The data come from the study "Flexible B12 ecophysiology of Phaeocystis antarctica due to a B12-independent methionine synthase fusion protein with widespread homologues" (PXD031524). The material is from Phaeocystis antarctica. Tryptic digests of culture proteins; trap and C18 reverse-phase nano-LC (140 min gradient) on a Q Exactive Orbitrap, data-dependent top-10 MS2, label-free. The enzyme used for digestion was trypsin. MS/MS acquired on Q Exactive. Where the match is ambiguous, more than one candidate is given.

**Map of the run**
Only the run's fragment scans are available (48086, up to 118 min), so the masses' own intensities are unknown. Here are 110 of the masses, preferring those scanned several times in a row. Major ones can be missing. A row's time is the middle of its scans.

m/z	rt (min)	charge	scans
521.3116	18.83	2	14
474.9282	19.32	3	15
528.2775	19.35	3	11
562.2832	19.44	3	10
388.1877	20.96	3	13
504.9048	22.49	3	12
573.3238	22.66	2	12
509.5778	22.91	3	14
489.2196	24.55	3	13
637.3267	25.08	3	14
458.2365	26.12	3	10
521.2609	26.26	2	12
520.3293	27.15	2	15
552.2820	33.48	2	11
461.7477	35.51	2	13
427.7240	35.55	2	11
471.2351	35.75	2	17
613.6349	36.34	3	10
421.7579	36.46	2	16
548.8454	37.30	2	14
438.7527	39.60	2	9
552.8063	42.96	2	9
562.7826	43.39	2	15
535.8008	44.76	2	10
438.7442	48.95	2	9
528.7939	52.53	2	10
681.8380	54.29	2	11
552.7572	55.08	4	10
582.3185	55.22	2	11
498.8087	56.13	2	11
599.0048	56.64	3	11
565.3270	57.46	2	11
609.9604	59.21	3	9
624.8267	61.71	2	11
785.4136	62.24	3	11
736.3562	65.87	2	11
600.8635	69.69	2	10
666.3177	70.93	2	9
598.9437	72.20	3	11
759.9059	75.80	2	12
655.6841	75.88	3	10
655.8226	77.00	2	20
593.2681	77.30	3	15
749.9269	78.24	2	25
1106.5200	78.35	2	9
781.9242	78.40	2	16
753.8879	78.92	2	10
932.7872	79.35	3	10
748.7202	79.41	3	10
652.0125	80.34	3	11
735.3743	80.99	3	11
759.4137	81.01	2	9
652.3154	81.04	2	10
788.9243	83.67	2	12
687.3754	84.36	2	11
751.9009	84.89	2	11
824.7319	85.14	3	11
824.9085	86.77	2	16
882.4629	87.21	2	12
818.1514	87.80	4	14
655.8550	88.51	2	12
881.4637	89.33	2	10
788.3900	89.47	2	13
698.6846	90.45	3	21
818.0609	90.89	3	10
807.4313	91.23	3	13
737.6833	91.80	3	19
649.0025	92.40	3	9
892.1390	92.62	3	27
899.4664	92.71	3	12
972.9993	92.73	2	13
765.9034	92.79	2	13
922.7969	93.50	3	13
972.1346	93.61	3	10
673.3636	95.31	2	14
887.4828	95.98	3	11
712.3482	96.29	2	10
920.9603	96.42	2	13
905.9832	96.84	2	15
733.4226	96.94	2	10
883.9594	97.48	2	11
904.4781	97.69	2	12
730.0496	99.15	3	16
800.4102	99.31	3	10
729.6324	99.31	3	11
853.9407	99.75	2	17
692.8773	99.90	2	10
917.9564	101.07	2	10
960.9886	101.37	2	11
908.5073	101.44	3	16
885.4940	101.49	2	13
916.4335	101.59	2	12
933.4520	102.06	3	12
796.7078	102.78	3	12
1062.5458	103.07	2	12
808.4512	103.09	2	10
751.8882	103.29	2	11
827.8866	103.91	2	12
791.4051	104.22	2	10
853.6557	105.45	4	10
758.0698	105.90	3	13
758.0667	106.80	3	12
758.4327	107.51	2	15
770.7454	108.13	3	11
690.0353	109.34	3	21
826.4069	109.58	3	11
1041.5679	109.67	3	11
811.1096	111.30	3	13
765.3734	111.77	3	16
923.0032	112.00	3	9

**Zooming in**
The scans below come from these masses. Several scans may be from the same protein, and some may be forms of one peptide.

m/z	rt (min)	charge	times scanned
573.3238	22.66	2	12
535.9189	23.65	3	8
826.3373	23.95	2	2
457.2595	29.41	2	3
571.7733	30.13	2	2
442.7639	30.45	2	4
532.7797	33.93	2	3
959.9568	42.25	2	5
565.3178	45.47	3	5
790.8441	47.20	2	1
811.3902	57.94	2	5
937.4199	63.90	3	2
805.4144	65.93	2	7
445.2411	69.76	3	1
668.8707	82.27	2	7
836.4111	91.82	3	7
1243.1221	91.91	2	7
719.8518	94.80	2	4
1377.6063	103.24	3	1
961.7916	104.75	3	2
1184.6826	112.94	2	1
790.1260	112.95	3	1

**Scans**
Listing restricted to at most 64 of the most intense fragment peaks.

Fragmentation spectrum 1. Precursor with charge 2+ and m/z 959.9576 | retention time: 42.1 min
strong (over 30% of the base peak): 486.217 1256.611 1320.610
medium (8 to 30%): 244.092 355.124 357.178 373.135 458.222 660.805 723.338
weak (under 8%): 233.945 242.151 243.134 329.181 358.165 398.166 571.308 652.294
Fragment assignments: 652.294: y(6), 723.338: y(7), 1320.610: y(13), 660.805: y(13)^2+, 243.134: b(2), 358.165: b(3), 486.217: b(5), 329.181: y(3)-18, 1256.611: y(13)-64, 458.222: a(5), 242.151: int(GAI), 244.092: int(NE), 357.178: int(DGAI), 373.135: int(EDGA), 398.166: int(PGNE)
Rank 1: IEDGAIPGNESIATGM(ox)EAK
Chance of being right: 90%

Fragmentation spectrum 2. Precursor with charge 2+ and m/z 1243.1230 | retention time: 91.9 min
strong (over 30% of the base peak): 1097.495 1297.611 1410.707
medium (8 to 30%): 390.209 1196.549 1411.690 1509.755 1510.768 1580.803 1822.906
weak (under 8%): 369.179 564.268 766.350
Fragment assignments: 390.209: y(3), 766.350: y(6), 1097.495: y(9), 1196.549: y(10), 1297.611: y(11), 1410.707: y(12), 1509.755: y(13), 1580.803: y(14), 1822.906: y(16), 564.268: b(5), 1510.768: y(13) M+1
Rank 1: YLGETVNQAVITVPAYFNDSQR
Chance of being right: 90%

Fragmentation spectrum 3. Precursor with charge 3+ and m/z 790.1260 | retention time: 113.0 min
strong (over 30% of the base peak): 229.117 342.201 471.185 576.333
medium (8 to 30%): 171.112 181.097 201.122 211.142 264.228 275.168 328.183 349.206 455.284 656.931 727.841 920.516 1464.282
Fragment assignments: 349.206: y(3), 576.333: y(6), 229.117: b(2), 342.201: b(3), 455.284: b(4), 201.122: a(2), 171.112: int(LG), 211.142: int(PL), 328.183: int(LDV)
Rank 1: DILLLDVTPLSLGVETLGGITTK
Chance of being right: 60%

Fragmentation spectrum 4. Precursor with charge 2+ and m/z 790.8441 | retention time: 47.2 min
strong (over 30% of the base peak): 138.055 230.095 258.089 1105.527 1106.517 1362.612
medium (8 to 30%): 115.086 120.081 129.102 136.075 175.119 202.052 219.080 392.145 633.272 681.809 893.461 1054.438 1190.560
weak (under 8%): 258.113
Fragment assignments: 175.119: y(1), 1105.527: y(10), 1362.612: y(12), 681.809: y(12)^2+, 219.080: b(2), 230.095: int(PC(cam)-28), 258.089: int(PC(cam)), 120.081: imm F
Rank 1: AM(ox)PC(cam)PDELQGFGSR
Chance of being right: 90%

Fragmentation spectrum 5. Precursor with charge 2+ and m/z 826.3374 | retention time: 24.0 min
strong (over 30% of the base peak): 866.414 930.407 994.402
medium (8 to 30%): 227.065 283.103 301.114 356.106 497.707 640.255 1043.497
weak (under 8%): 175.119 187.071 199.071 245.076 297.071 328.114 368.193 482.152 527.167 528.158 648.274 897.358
Fragment assignments: 175.119: y(1), 897.358: y(7), 994.402: y(8), 497.707: y(8)^2+, 245.076: b(2), 648.274: y(5)-64, 930.407: y(8)-64, 1043.497: y(9)-64, 227.065: b(2)-18, 356.106: b(3)-18, 527.167: b(5)-18, 528.158: b(5)-17, 640.255: b(6)-18, 187.071: int(EG), 283.103: int(EGN-18), 301.114: int(EGN)
Rank 1: EDEGNLPNANM(ox)EM(ox)R
Chance of being right: 90%

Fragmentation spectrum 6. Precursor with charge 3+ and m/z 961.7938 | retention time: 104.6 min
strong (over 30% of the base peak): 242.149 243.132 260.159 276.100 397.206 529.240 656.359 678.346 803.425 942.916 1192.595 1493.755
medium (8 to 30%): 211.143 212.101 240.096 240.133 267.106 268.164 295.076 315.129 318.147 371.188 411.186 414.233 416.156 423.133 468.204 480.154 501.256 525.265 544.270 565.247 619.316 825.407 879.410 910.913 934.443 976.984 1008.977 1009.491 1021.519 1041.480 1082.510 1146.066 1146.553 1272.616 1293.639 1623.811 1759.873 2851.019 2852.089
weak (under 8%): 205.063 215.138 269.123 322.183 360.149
Fragment assignments: none made
Rank 1: unknown

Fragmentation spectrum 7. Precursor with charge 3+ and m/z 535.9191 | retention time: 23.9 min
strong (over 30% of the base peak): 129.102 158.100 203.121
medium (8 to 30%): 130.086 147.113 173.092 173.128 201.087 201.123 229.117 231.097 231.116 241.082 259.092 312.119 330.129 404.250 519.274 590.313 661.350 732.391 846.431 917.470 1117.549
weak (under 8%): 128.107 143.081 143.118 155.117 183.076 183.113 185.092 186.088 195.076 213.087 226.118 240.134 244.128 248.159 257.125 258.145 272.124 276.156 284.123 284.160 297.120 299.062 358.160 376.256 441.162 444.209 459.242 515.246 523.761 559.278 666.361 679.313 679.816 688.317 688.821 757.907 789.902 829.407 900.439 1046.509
Fragment assignments: 147.113: y(1), 276.156: y(2), 404.250: y(3), 519.274: y(4), 590.313: y(5), 661.350: y(6), 732.391: y(7), 846.431: y(8), 917.470: y(9), 459.242: y(9)^2+, 1046.509: y(10), 523.761: y(10)^2+, 1117.549: y(11), 559.278: y(11)^2+, 688.317: y(13)^2+, 231.116: b(2), 129.102: y(1)-18, 130.086: y(1)-17, 258.145: y(2)-18, 829.407: y(8)-17, 900.439: y(9)-17, 515.246: y(10)-17^2+, 679.313: y(13)-18^2+, 203.121: a(2), 143.081: int(AA), 173.092: int(EA-28), 183.076: int(EA-18), 186.088: int(AN), 201.087: int(EA), 201.123: int(VE-28), 229.117: int(VE), 231.097: int(EE-28), 241.082: int(EE-18), 244.128: int(DK), 257.125: int(ANA), 259.092: int(EE), 272.124: int(AEA), 312.119: int(EEA-18), 330.129: int(EEA), 358.160: int(VEE), 444.209: int(ADKE), 679.816: y(13)-18^2+ M+1, 688.821: y(13)^2+ M+1
Rank 1: MVEEAEANAAADKEK
Chance of being right: 99%

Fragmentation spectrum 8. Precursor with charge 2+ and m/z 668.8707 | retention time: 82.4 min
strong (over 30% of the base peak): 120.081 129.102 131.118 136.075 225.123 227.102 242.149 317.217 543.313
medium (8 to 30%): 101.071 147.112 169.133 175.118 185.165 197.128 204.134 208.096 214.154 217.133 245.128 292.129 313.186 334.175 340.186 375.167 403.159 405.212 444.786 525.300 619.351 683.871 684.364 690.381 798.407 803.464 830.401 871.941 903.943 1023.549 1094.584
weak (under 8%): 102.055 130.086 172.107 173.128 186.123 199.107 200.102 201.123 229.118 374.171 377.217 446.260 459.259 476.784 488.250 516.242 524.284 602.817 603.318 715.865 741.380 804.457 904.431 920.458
Fragment assignments: none made
Rank 1: unassigned

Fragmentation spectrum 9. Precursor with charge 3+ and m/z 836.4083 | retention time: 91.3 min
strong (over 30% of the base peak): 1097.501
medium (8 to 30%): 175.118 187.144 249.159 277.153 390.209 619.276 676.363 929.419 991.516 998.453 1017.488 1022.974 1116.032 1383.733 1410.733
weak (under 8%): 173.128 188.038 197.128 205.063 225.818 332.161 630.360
Fragment assignments: 175.118: y(1), 390.209: y(3), 619.276: y(5), 929.419: y(7), 1097.501: y(9), 1116.032: y(20)^2+, 277.153: b(2), 998.453: b(9), 1410.733: b(13), 249.159: a(2), 197.128: int(VP), 332.161: int(PAY)
Rank 1: YLGETVNQAVITVPAYFNDSQR with a sodium ion in place of a proton (+21.982 Da); the site is not settled
Chance of being right: 40%

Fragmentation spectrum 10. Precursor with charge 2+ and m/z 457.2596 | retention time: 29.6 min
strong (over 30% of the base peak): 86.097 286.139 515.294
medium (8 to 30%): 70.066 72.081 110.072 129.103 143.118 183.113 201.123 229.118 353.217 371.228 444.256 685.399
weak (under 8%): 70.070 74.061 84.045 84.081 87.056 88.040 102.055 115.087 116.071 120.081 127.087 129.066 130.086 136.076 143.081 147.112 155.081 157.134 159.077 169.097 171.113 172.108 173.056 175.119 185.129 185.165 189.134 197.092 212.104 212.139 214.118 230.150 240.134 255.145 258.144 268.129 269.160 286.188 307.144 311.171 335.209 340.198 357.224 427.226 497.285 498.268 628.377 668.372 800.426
Fragment assignments: 189.134: y(1), 286.188: y(2), 357.224: y(3), 444.256: y(4), 515.294: y(5), 628.377: y(6), 685.399: y(7), 800.426: y(8), 229.118: b(2), 286.139: b(3), 172.108: y(1)-17, 269.160: y(2)-17, 340.198: y(3)-17, 427.226: y(4)-17, 214.118: y(4)-17^2+, 497.285: y(5)-18, 498.268: y(5)-17, 668.372: y(7)-17, 268.129: b(3)-18, 201.123: a(2), 258.144: a(3), 143.118: int(GI-28), 157.134: int(IA-28), 159.077: int(AS), 169.097: int(AP), 171.113: int(GI), 173.056: int(DG), 185.129: int(IA), 70.066: imm P, 86.097: imm L/I, 88.040: imm D
Rank 1: LDGIASAPR(me)
Chance of being right: 90%

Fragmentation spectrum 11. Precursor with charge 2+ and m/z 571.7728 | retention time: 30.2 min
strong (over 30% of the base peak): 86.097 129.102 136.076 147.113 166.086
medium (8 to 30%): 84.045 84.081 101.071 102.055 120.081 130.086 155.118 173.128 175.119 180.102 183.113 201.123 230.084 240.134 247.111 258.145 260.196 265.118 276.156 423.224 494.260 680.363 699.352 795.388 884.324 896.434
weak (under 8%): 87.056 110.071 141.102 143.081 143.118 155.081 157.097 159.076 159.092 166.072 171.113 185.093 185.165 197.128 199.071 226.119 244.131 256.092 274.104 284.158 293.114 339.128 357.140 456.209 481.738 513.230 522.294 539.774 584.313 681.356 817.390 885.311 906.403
Fragment assignments: 147.113: y(1), 276.156: y(2), 423.224: y(3), 522.294: y(4), 680.363: y(6), 795.388: y(7), 896.434: y(8), 247.111: b(2), 129.102: y(1)-18, 130.086: y(1)-17, 258.145: y(2)-18, 513.230: y(9)-18^2+, 183.113: b(2)-64, 284.158: b(3)-64, 456.209: b(5)-64, 539.774: precursor-64^2+, 256.092: int(TDG-18), 274.104: int(TDG), 84.045: imm E-18, 84.081: imm K-17, 102.055: imm E, 120.081: imm F
Rank 1: VM(ox)TDGTVFEK
Chance of being right: 99%

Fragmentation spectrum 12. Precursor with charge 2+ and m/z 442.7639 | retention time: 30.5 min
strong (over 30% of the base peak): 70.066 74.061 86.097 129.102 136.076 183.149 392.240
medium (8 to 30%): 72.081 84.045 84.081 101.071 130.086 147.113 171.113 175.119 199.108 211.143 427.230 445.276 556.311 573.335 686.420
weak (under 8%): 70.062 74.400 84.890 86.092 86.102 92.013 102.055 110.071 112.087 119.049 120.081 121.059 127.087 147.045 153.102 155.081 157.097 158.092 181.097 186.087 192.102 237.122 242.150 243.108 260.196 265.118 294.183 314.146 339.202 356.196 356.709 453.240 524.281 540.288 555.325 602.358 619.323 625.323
Fragment assignments: 147.113: y(1), 260.196: y(2), 445.276: y(4), 573.335: y(5), 686.420: y(6), 392.240: y(7)^2+, 199.108: b(2), 625.323: b(6), 129.102: y(1)-18, 130.086: y(1)-17, 556.311: y(5)-17, 181.097: b(2)-18, 294.183: b(3)-18, 74.061: a(1), 171.113: a(2), 158.092: int(NA-28), 183.149: int(PI-28), 186.087: int(NA), 211.143: int(PI), 242.150: int(IQ), 243.108: int(QN), 314.146: int(QNA), 339.202: int(PIQ), 427.230: int(IQNA), 524.281: int(PIQNA), 70.066: imm P, 84.045: imm Q-17, 84.081: imm K-17, 86.097: imm L/I, 101.071: imm Q
Rank 1: TPIQNALK
Chance of being right: 99%

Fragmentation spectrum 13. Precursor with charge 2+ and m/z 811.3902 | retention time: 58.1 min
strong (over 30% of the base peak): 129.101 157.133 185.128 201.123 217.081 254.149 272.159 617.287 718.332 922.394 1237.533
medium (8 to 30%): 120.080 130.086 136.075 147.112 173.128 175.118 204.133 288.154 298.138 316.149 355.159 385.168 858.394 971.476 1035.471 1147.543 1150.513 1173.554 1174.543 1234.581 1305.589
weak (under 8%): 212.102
Fragment assignments: 147.112: y(1), 204.133: y(2), 617.287: y(6), 718.332: y(7), 922.394: y(9), 1035.471: y(10), 1237.533: y(12), 185.128: b(2), 272.159: b(3), 129.101: y(1)-18, 130.086: y(1)-17, 858.394: y(9)-64, 971.476: y(10)-64, 254.149: b(3)-18, 157.133: a(2), 173.128: int(LS-28), 201.123: int(LS), 212.102: int(PN), 288.154: int(SLS), 298.138: int(LSD-18), 316.149: int(LSD)
Rank 1: ALSLSDLGM(ox)TPNSDGK
Chance of being right: 99%

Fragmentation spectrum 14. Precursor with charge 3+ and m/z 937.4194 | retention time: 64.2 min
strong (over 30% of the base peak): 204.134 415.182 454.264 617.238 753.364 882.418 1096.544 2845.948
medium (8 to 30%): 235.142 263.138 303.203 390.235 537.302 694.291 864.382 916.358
Fragment assignments: 204.134: y(2), 303.203: y(3), 390.235: y(4), 537.302: y(5), 753.364: y(7), 882.418: y(8), 1096.544: y(10), 263.138: b(2), 694.291: b(6), 864.382: b(8)-18, 235.142: a(2), 415.182: int(PTTD), 617.238: int(PTTDSD)
Rank 1: VYSQTDSTPTTDSDSETIETDFSVGK
Chance of being right: 90%

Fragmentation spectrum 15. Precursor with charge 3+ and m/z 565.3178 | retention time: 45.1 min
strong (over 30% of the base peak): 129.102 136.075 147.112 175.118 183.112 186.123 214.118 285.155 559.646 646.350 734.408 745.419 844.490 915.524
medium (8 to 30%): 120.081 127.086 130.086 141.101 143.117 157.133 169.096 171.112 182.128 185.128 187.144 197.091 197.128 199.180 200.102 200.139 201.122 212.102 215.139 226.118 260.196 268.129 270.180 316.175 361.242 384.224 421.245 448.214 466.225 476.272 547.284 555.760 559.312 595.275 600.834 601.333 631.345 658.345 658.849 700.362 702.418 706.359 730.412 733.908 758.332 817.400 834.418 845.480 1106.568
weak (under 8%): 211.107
Fragment assignments: 147.112: y(1), 260.196: y(2), 361.242: y(3), 476.272: y(4), 706.359: y(6), 834.418: y(7), 733.908: y(12)^2+, 129.102: y(1)-18, 130.086: y(1)-17, 817.400: y(7)-17, 211.107: b(2)-17, 631.345: b(5)-17, 316.175: b(5)-17^2+, 730.412: b(6)-17, 600.834: b(10)-18^2+, 658.345: b(11)-18^2+, 200.139: a(2), 559.312: precursor-18^3+, 559.646: precursor-17^3+, 421.245: int(SYK(me3)), 136.075: imm Y, 601.333: b(10)-18^2+ M+1, 658.849: b(11)-18^2+ M+1, 734.408: y(12)^2+ M+1
Rank 1: QVSYK(me3)VIQTEDTIK
Chance of being right: 85%

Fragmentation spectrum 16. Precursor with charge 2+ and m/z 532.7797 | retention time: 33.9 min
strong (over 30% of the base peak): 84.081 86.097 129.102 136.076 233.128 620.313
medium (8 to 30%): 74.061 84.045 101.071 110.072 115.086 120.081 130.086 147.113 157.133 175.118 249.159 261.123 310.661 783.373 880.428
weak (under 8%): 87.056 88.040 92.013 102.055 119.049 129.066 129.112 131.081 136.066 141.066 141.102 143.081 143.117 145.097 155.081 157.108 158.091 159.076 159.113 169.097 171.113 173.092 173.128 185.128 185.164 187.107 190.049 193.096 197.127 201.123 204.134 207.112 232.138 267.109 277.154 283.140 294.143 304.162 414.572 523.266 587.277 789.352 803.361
Fragment assignments: 175.118: y(1), 523.266: y(4), 620.313: y(5), 310.661: y(5)^2+, 783.373: y(6), 880.428: y(7), 185.128: b(2), 157.108: y(1)-18, 158.091: y(1)-17, 157.133: a(2), 141.102: int(AP-28), 169.097: int(AP), 233.128: int(PY-28), 261.123: int(PY), 283.140: int(PAN), 86.097: imm L/I, 87.056: imm N, 129.112: imm R, 136.076: imm Y
Rank 1: LAPYPANYR
Chance of being right: 98%

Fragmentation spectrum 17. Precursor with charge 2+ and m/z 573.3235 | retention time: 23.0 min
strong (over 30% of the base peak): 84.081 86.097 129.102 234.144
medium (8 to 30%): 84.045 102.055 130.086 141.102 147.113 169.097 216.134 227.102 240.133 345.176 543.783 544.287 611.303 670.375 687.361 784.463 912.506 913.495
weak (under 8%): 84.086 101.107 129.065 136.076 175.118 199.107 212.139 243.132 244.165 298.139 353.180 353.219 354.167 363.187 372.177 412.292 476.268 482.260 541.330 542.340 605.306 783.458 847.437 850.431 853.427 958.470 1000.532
Fragment assignments: 147.113: y(1), 234.144: y(2), 363.187: y(3), 476.268: y(4), 605.306: y(5), 847.437: y(7), 412.292: b(3), 541.330: b(4), 670.375: b(5), 783.458: b(6), 912.506: b(7), 129.102: y(1)-18, 130.086: y(1)-17, 216.134: y(2)-18, 345.176: y(3)-18, 958.470: y(8)-17, 354.167: int(LEE-18), 372.177: int(LEE), 84.045: imm E-18, 84.081: imm K-17, 86.097: imm L/I, 101.107: imm K, 102.055: imm E
Rank 1: K(me3)QLEELESK
Chance of being right: 50%

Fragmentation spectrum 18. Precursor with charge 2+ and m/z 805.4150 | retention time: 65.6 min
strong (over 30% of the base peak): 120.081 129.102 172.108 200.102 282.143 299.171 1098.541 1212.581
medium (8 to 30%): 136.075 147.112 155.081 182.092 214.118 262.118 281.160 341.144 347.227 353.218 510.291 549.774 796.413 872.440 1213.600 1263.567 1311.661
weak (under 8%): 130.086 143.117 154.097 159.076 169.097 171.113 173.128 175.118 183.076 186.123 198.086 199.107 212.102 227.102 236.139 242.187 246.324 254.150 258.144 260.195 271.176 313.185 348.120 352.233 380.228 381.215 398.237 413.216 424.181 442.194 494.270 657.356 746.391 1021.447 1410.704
Fragment assignments: 147.112: y(1), 260.195: y(2), 347.227: y(3), 510.291: y(4), 657.356: y(5), 872.440: y(7), 1098.541: y(9), 549.774: y(9)^2+, 1212.581: y(10), 1311.661: y(11), 1410.704: y(12), 200.102: b(2), 299.171: b(3), 398.237: b(4), 129.102: y(1)-18, 130.086: y(1)-17, 242.187: y(2)-18, 182.092: b(2)-18, 183.076: b(2)-17, 281.160: b(3)-18, 282.143: b(3)-17, 380.228: b(4)-18, 381.215: b(4)-17, 494.270: b(5)-18, 172.108: a(2), 271.176: a(3), 796.413: precursor-18^2+, 143.117: int(AV-28), 171.113: int(AV), 186.123: int(VN-28), 199.107: int(PE-28), 212.102: int(NP), 214.118: int(VN), 227.102: int(PE), 313.185: int(VVN), 341.144: int(NPE), 442.194: int(PENT), 120.081: imm F, 136.075: imm Y
Rank 1: QAVVNPENTFYSIK
Chance of being right: 99%

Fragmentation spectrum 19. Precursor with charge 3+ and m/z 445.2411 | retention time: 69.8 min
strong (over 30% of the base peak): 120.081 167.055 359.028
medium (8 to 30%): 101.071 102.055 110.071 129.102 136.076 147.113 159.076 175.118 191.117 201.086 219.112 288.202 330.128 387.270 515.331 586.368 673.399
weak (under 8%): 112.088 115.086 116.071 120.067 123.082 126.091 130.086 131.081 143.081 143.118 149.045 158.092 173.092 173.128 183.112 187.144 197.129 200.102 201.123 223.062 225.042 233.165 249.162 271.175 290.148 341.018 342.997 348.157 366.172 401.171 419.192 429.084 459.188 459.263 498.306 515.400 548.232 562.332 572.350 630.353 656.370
Fragment assignments: 175.118: y(1), 288.202: y(2), 387.270: y(3), 515.331: y(4), 586.368: y(5), 673.399: y(6), 219.112: b(2), 290.148: b(3), 419.192: b(4), 548.232: b(5), 158.092: y(1)-17, 271.175: y(2)-17, 498.306: y(4)-17, 656.370: y(6)-17, 191.117: a(2), 330.128: int(AEE), 101.071: imm Q, 102.055: imm E, 112.088: imm R-17, 120.081: imm F
Rank 1: FAAEEISAQVLR
Chance of being right: 99%

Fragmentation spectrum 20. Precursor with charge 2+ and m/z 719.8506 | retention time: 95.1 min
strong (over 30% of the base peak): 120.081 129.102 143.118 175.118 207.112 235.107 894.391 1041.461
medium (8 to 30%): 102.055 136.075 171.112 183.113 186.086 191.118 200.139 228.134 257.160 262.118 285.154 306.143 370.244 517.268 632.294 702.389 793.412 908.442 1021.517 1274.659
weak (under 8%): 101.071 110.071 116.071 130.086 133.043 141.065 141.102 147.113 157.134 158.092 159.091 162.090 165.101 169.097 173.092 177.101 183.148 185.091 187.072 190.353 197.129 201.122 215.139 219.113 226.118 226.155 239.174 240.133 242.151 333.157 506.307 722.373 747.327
Fragment assignments: 175.118: y(1), 517.268: y(4), 632.294: y(5), 747.327: y(6), 894.391: y(7), 1041.461: y(8), 171.112: b(2), 228.134: b(3), 285.154: b(4), 158.092: y(1)-17, 143.118: a(2), 200.139: a(3), 257.160: a(4), 120.081: imm F
Rank 1: GLGGIFFDDLNDR
Chance of being right: 99%
Probably mixed in: SFAFNADKPGVLDASEAIFR, 3+, precursor 719.03. Ions: 235.107: b(2), 306.143: b(3), 506.307: y(4), 793.412: y(7), 908.442: y(8)

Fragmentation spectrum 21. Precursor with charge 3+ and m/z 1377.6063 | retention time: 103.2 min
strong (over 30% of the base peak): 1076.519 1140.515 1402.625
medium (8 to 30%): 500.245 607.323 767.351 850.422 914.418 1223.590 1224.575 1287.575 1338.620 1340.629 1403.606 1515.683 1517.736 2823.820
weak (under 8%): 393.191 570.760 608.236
Fragment assignments: 393.191: y(3), 607.323: y(5), 767.351: y(6), 914.418: y(7), 1140.515: y(9), 570.760: y(9)^2+, 1287.575: y(10), 1515.683: y(12), 500.245: b(5), 850.422: y(7)-64, 1076.519: y(9)-64, 1223.590: y(10)-64
Rank 1: SLGQNPTEAELQDM(ox)INEVDADGNGTIDFPEFC(cam)TLM(ox)AR
Chance of being right: 90%

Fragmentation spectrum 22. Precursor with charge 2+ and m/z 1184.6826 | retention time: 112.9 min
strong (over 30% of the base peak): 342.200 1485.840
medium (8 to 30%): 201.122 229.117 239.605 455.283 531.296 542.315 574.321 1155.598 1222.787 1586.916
Fragment assignments: 1485.840: y(15), 229.117: b(2), 342.200: b(3), 455.283: b(4), 201.122: a(2)
Rank 1: DILLLDVTPLSLGVETLGGITTK
Chance of being right: 60%

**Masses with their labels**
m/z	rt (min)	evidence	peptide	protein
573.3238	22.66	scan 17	K(me3)QLEELESK (only a guess)	dnaK, if the peptide is right
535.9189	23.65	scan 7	MVEEAEANAAADKEK	dnaK
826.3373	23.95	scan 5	EDEGNLPNANM(ox)EM(ox)R	coproporphyrinogen oxidase (A0A7S0EH10)
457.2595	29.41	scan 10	LDGIASAPR(me)	dnaK
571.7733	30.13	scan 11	VM(ox)TDGTVFEK	coproporphyrinogen oxidase (A0A7S0EH10)
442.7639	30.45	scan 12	TPIQNALK	dnaK
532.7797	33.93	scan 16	LAPYPANYR	Uncharacterized protein (A0A7S0E2K0)
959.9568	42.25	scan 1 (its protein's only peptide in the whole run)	IEDGAIPGNESIATGM(ox)EAK	Uncharacterized protein (A0A7S0F556) (rests on one peptide)
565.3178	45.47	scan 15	QVSYK(me3)VIQTEDTIK	dnaK
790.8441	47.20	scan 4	AM(ox)PC(cam)PDELQGFGSR	Uncharacterized protein (A0A7S0E2K0)
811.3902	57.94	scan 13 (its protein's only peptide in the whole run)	ALSLSDLGM(ox)TPNSDGK	Ribosome recycling factor domain-containing protein (A0A7S0EBF2) (rests on one peptide)
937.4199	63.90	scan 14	VYSQTDSTPTTDSDSETIETDFSVGK	dnaK
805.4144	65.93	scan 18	QAVVNPENTFYSIK	dnaK
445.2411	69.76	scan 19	FAAEEISAQVLR	dnaK
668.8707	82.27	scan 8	not assigned	-
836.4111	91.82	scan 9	YLGETVNQAVITVPAYFNDSQR + a sodium ion in place of a proton (+21.982 Da) (site open) (only a guess)	dnaK, if the peptide is right
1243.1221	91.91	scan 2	YLGETVNQAVITVPAYFNDSQR	dnaK
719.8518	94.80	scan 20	GLGGIFFDDLNDR	coproporphyrinogen oxidase (A0A7S0EH10)
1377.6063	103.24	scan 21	SLGQNPTEAELQDM(ox)INEVDADGNGTIDFPEFC(cam)TLM(ox)AR	Calmodulin (A0A7S0HL05)
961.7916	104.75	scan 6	not assigned	-
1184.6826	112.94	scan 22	DILLLDVTPLSLGVETLGGITTK (uncertain)	dnaK, if the peptide is right
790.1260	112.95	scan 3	DILLLDVTPLSLGVETLGGITTK (uncertain)	dnaK, if the peptide is right

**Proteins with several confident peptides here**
- Scans 2, 7, 10, 12, 14, 15, 18 and 19: 8 peptides of Chaperone protein DnaK (dnaK, G9FI63). These scans cover residues 57-70, 86-99, 109-120, 129-150, 312-319, 453-461, 509-523 and 596-621 of its 621 residues. Scans 3, 9, 17 and 22 may belong here too.
- Scans 4 and 16: 2 peptides of Uncharacterized protein (PANT1444_LOCUS2100, A0A7S0E2K0). These scans cover residues 294-316 of its 725 residues.
- Scans 5, 11 and 20: 3 peptides of coproporphyrinogen oxidase (PANT1444_LOCUS7953, A0A7S0EH10). These scans cover residues 84-97, 140-149 and 279-291 of its 398 residues.